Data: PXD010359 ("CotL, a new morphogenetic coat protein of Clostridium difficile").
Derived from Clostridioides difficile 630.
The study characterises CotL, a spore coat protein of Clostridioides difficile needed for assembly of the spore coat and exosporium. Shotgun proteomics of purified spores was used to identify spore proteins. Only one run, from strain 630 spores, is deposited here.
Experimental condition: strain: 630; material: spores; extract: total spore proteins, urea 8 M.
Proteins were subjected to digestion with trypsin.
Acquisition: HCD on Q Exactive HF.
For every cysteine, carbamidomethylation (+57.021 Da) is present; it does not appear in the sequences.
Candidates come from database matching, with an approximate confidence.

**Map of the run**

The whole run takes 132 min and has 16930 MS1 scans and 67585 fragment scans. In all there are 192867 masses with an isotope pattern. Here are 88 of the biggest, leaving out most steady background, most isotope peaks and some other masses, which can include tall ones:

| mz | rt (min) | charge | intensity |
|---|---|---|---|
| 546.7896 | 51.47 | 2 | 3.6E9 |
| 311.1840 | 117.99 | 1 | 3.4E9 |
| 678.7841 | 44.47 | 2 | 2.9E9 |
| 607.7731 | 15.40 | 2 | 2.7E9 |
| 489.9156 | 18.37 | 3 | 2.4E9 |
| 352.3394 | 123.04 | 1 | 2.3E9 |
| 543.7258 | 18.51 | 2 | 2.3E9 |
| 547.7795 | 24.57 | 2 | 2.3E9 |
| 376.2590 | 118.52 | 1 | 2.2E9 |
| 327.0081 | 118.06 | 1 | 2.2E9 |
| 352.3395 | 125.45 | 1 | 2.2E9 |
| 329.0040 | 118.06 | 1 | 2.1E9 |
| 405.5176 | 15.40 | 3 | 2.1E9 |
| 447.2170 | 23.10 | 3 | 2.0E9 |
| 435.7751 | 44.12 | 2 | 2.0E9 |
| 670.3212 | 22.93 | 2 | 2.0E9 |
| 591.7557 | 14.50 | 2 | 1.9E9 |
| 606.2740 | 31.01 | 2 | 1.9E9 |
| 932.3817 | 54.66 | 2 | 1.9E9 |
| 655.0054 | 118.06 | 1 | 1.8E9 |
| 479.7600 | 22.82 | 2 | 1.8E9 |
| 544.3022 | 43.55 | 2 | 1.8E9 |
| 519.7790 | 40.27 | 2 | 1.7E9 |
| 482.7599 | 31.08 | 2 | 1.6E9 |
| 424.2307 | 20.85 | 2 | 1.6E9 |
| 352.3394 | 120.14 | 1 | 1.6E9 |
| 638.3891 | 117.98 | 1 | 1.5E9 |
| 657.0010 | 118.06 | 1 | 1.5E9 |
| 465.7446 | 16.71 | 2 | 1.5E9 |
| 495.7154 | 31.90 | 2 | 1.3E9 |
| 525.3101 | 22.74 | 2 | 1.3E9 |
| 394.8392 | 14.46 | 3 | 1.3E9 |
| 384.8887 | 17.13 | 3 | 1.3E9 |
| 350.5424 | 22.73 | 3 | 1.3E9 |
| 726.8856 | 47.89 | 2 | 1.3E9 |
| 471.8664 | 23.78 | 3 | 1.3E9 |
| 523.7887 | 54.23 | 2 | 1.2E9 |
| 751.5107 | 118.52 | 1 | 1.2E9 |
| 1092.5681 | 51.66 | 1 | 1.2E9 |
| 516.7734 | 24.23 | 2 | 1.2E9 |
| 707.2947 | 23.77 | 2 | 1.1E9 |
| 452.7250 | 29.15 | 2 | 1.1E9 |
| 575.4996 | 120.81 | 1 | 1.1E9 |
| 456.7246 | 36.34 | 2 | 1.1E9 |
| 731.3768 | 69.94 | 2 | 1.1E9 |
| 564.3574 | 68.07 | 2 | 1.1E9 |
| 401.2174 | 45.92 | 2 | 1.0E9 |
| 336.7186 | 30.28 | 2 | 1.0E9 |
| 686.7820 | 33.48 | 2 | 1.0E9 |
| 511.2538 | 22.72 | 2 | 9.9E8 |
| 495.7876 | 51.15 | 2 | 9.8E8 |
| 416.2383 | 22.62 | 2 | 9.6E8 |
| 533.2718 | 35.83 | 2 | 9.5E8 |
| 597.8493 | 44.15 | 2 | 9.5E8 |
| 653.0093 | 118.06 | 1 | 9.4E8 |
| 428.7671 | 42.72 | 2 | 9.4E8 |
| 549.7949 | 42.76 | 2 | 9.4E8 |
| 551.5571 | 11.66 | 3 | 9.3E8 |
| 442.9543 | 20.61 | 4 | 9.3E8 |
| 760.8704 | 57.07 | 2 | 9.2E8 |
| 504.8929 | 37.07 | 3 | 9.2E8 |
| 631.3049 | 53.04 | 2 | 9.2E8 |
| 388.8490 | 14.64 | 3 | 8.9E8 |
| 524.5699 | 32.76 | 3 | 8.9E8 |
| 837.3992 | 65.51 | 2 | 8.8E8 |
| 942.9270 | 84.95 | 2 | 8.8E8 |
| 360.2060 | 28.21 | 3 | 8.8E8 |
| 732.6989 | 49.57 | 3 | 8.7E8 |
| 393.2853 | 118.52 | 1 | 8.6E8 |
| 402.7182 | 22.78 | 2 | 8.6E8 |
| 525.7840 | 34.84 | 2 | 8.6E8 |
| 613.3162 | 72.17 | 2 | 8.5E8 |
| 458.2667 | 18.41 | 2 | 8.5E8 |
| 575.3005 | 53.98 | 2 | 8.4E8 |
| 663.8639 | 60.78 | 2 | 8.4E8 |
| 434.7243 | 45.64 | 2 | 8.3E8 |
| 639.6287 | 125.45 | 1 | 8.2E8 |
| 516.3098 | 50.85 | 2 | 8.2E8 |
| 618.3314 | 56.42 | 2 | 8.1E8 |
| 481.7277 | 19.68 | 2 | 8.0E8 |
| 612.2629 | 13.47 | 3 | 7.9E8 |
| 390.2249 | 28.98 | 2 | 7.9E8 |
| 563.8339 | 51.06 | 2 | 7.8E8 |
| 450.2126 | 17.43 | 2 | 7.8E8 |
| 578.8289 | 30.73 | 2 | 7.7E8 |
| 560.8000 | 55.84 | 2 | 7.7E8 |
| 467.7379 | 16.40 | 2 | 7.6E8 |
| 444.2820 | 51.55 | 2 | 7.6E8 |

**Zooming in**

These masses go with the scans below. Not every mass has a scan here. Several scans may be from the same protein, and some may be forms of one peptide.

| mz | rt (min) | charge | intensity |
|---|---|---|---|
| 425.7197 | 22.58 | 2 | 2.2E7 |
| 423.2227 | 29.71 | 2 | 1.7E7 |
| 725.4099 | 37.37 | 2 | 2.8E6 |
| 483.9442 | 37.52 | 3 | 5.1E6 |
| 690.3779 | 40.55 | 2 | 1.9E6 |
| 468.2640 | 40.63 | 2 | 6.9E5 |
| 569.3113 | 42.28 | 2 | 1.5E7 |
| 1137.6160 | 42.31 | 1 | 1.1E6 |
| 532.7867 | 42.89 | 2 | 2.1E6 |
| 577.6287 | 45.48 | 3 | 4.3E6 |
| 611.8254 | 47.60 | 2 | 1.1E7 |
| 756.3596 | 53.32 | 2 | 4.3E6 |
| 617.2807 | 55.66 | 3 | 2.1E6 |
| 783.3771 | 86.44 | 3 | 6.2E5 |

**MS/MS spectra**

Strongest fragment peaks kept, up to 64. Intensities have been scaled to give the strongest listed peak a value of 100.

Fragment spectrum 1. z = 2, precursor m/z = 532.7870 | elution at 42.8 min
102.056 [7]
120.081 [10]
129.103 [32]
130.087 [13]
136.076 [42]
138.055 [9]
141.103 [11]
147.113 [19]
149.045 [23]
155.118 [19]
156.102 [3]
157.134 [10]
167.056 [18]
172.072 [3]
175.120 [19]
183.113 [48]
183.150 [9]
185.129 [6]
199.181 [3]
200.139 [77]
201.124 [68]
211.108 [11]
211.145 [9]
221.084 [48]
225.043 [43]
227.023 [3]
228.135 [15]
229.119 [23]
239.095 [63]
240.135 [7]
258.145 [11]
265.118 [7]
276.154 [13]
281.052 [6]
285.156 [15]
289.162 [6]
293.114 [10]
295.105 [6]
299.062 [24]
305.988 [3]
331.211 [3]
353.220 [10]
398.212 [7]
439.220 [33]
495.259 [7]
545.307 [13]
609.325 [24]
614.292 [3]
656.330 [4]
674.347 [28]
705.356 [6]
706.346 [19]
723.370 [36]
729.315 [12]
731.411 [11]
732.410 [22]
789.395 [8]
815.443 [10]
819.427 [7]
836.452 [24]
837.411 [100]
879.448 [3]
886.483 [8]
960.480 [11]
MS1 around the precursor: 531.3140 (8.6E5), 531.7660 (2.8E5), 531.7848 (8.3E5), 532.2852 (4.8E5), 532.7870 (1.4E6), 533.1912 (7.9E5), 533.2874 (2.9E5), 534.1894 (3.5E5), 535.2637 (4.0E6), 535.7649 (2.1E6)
Peak identities: 147.113 = y1+ | 276.154 = y2+ | 439.220 = y3+ | 609.325 = y5+ | 723.370 = y6+ | 836.452 = y7+ | 229.119 = b2+ | 129.103 = y1-H2O+ | 130.087 = y1-NH3+ | 258.145 = y2-H2O+ | 705.356 = y6-H2O+ | 706.346 = y6-NH3+ | 819.427 = y7-NH3+ | 211.108 = b2-H2O+ | 495.259 = b5-H2O+ | 102.056 = a1+ | 201.124 = a2+ | 285.156 = internal LNG | 136.076 = imm. Y
First choice: EVLNGIYEK
ID confidence: 95%
Protein: CoA enzyme activase (CD630_17690, Q186X9)

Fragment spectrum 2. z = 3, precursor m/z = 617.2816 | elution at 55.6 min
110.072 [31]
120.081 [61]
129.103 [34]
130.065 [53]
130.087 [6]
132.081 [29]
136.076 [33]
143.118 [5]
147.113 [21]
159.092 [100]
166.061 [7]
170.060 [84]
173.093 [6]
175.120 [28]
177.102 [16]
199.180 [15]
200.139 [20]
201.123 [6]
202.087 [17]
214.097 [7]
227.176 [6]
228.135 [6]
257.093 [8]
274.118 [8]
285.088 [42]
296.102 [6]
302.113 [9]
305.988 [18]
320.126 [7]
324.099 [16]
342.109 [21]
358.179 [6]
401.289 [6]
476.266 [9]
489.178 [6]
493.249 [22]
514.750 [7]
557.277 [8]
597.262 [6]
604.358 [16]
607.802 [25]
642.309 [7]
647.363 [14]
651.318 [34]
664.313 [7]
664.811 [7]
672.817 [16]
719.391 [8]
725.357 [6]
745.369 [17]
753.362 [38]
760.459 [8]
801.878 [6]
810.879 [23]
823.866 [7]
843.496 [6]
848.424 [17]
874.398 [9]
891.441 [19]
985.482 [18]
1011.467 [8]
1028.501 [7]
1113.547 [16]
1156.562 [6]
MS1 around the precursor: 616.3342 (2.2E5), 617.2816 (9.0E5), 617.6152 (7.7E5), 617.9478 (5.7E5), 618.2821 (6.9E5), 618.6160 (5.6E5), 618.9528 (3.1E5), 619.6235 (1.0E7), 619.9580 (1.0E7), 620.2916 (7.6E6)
Peak identities: no ion series assigned
First choice: not identified

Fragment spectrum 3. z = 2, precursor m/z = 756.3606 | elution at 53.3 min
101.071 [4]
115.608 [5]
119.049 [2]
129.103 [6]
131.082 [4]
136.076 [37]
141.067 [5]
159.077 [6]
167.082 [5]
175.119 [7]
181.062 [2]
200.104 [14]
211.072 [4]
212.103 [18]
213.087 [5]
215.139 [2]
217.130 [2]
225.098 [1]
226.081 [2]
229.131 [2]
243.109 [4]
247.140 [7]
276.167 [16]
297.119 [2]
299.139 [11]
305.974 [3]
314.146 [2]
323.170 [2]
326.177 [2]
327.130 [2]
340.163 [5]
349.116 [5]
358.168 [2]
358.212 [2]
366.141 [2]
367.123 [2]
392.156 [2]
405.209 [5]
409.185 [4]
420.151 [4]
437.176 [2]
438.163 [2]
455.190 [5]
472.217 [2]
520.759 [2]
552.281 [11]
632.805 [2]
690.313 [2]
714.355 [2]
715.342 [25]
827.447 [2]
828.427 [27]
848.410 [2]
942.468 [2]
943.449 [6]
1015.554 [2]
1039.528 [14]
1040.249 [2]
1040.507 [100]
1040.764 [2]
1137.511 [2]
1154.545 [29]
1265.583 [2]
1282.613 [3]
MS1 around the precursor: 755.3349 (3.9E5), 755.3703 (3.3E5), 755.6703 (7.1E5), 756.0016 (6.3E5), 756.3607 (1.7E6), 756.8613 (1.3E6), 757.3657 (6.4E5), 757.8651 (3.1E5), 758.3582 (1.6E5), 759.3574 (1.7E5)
Peak identities: no ion series assigned
First choice: unidentified

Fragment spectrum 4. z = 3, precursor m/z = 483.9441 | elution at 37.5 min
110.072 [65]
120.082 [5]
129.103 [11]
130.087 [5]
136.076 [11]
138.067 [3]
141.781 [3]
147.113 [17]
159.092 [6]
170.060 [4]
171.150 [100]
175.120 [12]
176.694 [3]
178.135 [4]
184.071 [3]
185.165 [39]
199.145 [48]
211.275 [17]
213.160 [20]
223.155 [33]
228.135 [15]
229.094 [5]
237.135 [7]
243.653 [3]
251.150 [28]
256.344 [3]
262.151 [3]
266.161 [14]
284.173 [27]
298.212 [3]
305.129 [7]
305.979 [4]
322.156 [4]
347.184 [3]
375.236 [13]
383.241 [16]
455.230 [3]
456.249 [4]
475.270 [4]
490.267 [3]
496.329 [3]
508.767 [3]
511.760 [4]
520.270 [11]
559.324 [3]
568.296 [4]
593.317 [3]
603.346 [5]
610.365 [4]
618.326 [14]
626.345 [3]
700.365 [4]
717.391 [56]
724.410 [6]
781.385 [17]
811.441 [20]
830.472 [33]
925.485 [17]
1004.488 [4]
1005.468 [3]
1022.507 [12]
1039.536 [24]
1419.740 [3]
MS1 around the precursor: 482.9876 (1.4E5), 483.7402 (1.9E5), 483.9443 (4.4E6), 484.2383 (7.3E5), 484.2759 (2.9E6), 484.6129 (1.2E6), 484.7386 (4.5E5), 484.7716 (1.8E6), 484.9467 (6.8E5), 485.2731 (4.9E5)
Peak identities: 147.113 = y1+ | 284.173 = y2+ | 383.241 = y3+ | 496.329 = y4+ | 610.365 = y5+ | 724.410 = y6+ | 811.441 = y7+ | 925.485 = y8+ | 1039.536 = y9+ | 520.270 = y9++ | 626.345 = y11++ | 199.145 = b2+ | 298.212 = b3+ | 129.103 = y1-H2O+ | 130.087 = y1-NH3+ | 266.161 = y2-H2O+ | 1022.507 = y9-NH3+ | 511.760 = y9-NH3++ | 568.296 = y10-NH3++ | 171.150 = a2+ | 185.165 = internal VL-CO | 213.160 = internal VL | 228.135 = internal LN | 229.094 = internal NN | 237.135 = internal VH | 110.072 = imm. H
First choice: VVVLNNSNNIVHK
ID confidence: 99%
Protein: CoA enzyme activase (CD630_17690, Q186X9)
Probably co-isolated: HLNIDLSR (2+, m/z 484.27): 175.120 = y1+ | 251.150 = b2+ | 262.151 = y2+ | 375.236 = y3+ | 603.346 = y5+ | 717.391 = y6+ | 830.472 = y7+

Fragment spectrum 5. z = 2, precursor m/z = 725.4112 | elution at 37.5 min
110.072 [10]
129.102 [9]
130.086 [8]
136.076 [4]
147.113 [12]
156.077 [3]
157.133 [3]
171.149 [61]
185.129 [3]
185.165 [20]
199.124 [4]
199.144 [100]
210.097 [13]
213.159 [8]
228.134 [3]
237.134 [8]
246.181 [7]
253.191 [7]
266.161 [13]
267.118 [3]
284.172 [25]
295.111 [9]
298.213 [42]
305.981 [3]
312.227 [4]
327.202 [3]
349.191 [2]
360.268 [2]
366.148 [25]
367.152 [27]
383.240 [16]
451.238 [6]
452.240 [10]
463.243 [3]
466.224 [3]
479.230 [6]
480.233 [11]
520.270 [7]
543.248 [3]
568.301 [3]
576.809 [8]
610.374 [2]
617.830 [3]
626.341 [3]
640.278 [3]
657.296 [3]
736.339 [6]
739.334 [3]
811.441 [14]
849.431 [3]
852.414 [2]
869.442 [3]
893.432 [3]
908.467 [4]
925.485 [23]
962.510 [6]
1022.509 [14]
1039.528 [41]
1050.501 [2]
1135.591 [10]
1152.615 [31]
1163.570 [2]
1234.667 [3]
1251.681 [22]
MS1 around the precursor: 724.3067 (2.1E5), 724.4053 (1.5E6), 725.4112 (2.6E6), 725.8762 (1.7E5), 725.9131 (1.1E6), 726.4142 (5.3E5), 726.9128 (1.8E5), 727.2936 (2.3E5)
Same neutral mass as scan 4, in a different charge state and at about the same time. Recurring here: that scan's y1+, y2+, y3+, y7+, y8+, y9+, y9++ and y11++.
Peak identities: 147.113 = y1+ | 284.172 = y2+ | 383.240 = y3+ | 811.441 = y7+ | 925.485 = y8+ | 463.243 = y8++ | 1039.528 = y9+ | 520.270 = y9++ | 1152.615 = y10+ | 576.809 = y10++ | 1251.681 = y11+ | 626.341 = y11++ | 199.144 = b2+ | 298.213 = b3+ | 129.102 = y1-H2O+ | 130.086 = y1-NH3+ | 266.161 = y2-H2O+ | 908.467 = y8-NH3+ | 1022.509 = y9-NH3+ | 1135.591 = y10-NH3+ | 568.301 = y10-NH3++ | 617.830 = y11-NH3++ | 171.149 = a2+ | 185.165 = internal VL-CO | 213.159 = internal VL | 228.134 = internal LN | 237.134 = internal VH | 312.227 = internal VVL | 327.202 = internal VLN | 110.072 = imm. H
First choice: VVVLNNSNNIVHK
ID confidence: 99%
Protein: CoA enzyme activase (CD630_17690, Q186X9)

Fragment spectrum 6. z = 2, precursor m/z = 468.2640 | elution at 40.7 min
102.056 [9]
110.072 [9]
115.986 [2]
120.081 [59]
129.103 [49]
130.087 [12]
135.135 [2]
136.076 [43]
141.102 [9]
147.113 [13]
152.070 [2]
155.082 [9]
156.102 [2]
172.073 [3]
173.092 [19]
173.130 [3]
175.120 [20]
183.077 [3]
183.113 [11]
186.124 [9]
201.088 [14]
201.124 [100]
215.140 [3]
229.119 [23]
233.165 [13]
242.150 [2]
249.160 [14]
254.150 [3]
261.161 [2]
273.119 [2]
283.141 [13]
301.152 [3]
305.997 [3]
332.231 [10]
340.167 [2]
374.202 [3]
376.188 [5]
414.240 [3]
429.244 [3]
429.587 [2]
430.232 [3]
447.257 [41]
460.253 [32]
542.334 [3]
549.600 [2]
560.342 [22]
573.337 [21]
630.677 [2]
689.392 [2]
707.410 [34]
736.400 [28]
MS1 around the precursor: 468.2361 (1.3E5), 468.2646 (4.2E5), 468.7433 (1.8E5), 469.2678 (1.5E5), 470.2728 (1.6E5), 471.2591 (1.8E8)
Peak identities: no ion series assigned
First choice: not identified

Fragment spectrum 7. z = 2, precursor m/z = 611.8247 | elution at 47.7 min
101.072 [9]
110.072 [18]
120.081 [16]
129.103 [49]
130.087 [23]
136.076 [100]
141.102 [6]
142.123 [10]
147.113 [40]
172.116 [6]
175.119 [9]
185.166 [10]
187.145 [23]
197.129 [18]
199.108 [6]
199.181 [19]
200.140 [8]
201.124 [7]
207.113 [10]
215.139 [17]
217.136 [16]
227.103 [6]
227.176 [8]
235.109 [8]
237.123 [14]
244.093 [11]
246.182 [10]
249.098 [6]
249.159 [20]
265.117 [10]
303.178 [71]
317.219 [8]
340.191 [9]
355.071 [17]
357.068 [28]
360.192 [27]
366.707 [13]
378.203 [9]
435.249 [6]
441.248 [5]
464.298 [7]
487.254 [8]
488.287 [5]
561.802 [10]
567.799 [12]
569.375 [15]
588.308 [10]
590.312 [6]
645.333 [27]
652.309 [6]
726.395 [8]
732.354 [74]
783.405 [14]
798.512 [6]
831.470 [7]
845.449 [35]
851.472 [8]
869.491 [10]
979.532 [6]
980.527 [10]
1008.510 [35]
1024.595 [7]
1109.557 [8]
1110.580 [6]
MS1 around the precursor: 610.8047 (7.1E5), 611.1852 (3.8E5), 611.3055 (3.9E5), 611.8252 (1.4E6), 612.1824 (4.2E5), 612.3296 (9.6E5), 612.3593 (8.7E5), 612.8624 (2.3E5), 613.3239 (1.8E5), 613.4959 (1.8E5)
Peak identities: 175.119 = y1+ | 303.178 = y2+ | 588.308 = y5+ | 645.333 = y6+ | 845.449 = y8+ | 1008.510 = y9+ | 1109.557 = y10+ | 215.139 = b2+ | 378.203 = b3+ | 197.129 = b2-H2O+ | 360.192 = b3-H2O+ | 187.145 = a2+ | 201.124 = internal LS | 237.123 = internal TY-CO | 244.093 = internal DQ | 265.117 = internal TY | 101.072 = imm. Q | 136.076 = imm. Y
First choice: ITYLSGGIDQR
ID confidence: 99%
Protein: CoA enzyme activase (CD630_17690, Q186X9)

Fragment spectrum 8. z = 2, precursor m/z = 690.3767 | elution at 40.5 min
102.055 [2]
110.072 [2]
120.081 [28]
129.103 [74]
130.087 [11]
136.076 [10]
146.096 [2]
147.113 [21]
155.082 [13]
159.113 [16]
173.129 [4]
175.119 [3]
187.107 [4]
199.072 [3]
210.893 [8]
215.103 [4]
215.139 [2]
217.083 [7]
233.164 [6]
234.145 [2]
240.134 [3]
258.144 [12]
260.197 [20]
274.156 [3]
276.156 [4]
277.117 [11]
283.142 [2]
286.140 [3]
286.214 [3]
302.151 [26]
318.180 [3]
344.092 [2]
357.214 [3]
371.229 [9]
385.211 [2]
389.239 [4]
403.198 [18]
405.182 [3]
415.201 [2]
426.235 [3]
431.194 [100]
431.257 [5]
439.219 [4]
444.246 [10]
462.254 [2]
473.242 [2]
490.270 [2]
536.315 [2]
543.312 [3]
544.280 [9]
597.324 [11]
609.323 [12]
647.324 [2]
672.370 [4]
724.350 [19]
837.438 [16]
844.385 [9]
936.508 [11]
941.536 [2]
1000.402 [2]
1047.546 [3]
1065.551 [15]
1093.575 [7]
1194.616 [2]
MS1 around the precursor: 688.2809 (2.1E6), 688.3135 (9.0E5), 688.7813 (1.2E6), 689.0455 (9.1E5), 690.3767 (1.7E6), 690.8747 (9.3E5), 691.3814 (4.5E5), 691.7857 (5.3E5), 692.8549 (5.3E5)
Against scan 1, this peptide measures about 315.18 Da heavier. The peaks in common include scan 1's y1+, y2+, y3+ and y5+.
Peak identities: 147.113 = y1+ | 276.156 = y2+ | 439.219 = y3+ | 609.323 = y5+ | 724.350 = y6+ | 837.438 = y7+ | 936.508 = y8+ | 1065.551 = y9+ | 597.324 = y10++ | 187.107 = b2+ | 444.246 = b4+ | 543.312 = b5+ | 941.536 = b9+ | 129.103 = y1-H2O+ | 130.087 = y1-NH3+ | 258.144 = y2-H2O+ | 1047.546 = y9-H2O+ | 426.235 = b4-H2O+ | 544.280 = b10-NH3++ | 159.113 = a2+ | 286.140 = internal LN(+0.98)G | 357.214 = internal VKE | 385.211 = internal VLN(+0.98)G | 102.055 = imm. E | 136.076 = imm. Y
First choice: SVKEVLN(+0.98)GIYEK
ID confidence: 99%
Protein: CoA enzyme activase (CD630_17690, Q186X9)

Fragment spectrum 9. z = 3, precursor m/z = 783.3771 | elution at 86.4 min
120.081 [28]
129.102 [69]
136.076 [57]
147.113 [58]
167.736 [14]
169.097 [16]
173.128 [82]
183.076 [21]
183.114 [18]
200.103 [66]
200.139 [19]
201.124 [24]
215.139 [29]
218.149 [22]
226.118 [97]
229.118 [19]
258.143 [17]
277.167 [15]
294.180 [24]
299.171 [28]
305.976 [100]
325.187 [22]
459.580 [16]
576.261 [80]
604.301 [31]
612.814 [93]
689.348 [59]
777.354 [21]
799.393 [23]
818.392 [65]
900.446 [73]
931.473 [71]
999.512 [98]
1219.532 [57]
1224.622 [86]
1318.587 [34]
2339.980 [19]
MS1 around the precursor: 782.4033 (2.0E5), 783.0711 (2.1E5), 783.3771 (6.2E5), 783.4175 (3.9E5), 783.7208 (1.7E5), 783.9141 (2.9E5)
Peak identities: 147.113 = y1+ | 218.149 = y2+ | 576.261 = y6+ | 689.348 = y7+ | 818.392 = y8+ | 931.473 = y9+ | 201.124 = b2+ | 777.354 = b6+ | 1219.532 = b10+ | 1318.587 = b11+ | 129.102 = y1-H2O+ | 200.139 = y2-H2O+ | 183.114 = b2-H2O+ | 173.128 = a2+ | 120.081 = imm. F | 136.076 = imm. Y
First choice: SIEYFHPETDVVIELGGEDAK
ID confidence: 90%
Protein: CoA enzyme activase (CD630_17690, Q186X9)

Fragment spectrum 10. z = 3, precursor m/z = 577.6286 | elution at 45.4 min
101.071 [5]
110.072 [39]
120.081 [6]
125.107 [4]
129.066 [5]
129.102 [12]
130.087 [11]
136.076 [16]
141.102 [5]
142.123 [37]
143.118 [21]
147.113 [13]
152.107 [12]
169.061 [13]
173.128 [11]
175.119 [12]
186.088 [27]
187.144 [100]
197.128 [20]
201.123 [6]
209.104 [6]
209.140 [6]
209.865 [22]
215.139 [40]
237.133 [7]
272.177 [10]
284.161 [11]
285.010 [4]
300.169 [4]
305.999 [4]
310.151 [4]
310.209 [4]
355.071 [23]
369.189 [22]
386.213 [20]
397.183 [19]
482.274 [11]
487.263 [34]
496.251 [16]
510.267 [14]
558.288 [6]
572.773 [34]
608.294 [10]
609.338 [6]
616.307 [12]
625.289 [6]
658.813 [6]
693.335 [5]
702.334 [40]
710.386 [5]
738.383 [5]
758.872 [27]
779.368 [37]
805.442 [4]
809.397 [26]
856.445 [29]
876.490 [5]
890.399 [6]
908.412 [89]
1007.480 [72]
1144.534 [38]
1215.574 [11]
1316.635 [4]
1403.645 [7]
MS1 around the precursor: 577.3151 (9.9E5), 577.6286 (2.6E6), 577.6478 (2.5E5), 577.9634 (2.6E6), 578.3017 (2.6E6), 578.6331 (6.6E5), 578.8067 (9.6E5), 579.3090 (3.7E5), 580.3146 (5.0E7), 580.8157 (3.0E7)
Peak identities: no ion series assigned
First choice: no reliable match

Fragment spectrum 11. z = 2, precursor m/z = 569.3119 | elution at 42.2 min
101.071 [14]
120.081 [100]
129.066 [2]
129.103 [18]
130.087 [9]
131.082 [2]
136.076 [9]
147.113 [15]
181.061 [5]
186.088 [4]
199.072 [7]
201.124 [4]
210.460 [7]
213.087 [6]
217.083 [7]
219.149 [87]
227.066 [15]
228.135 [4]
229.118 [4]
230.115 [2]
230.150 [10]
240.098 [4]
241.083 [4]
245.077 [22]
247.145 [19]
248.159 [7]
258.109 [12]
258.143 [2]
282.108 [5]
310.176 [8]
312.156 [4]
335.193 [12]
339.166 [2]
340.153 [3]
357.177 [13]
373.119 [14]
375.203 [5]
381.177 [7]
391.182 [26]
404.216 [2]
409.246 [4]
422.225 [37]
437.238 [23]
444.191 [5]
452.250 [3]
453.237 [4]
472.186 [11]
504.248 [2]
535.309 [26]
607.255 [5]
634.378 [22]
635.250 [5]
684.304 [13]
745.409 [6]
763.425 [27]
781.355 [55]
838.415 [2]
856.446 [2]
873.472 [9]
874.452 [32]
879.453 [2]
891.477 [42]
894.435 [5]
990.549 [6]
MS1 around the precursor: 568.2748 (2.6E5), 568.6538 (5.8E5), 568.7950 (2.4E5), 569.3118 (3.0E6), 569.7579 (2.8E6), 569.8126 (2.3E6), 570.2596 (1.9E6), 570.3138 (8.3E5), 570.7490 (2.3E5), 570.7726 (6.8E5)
Peak identities: 147.113 = y1+ | 248.159 = y2+ | 335.193 = y3+ | 422.225 = y4+ | 535.309 = y5+ | 634.378 = y6+ | 763.425 = y7+ | 891.477 = y8+ | 990.549 = y9+ | 247.145 = b2+ | 375.203 = b3+ | 504.248 = b4+ | 129.103 = y1-H2O+ | 130.087 = y1-NH3+ | 230.150 = y2-H2O+ | 404.216 = y4-H2O+ | 745.409 = y7-H2O+ | 873.472 = y8-H2O+ | 874.452 = y8-NH3+ | 437.238 = y8-H2O++ | 219.149 = a2+ | 201.124 = internal IS | 228.135 = internal VQ | 229.118 = internal EV | 230.115 = internal QE-CO | 240.098 = internal QE-H2O | 258.109 = internal QE | 339.166 = internal VQE-H2O | 357.177 = internal VQE | 101.071 = imm. Q | 120.081 = imm. F
First choice: FVQEVISSTK
ID confidence: 99%
Protein: CoA enzyme activase (CD630_17690, Q186X9)

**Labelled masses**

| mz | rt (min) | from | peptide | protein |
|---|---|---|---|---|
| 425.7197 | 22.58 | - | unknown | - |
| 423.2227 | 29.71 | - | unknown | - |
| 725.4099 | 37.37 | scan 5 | VVVLNNSNNIVHK | CoA enzyme activase (Q186X9) |
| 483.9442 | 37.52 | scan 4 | VVVLNNSNNIVHK | CoA enzyme activase (Q186X9) |
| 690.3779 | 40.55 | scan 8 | SVKEVLN(+0.98)GIYEK | CoA enzyme activase (Q186X9) |
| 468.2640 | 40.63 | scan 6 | unknown | - |
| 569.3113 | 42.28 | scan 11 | FVQEVISSTK | CoA enzyme activase (Q186X9) |
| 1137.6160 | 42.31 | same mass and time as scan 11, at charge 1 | FVQEVISSTK | CoA enzyme activase (Q186X9) |
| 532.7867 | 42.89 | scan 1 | EVLNGIYEK | CoA enzyme activase (Q186X9) |
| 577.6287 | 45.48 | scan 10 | unknown | - |
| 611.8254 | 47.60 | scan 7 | ITYLSGGIDQR | CoA enzyme activase (Q186X9) |
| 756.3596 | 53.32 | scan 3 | unknown | - |
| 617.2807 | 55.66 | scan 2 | unknown | - |
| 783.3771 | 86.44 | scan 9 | SIEYFHPETDVVIELGGEDAK | CoA enzyme activase (Q186X9) |

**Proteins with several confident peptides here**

- Scans 1, 4, 5, 7, 8, 9 and 11: 6 peptides of CoA enzyme activase (CD630_17690, Q186X9). These scans cover residues 18-30, 42-53 and 79-120 of its 1417 residues.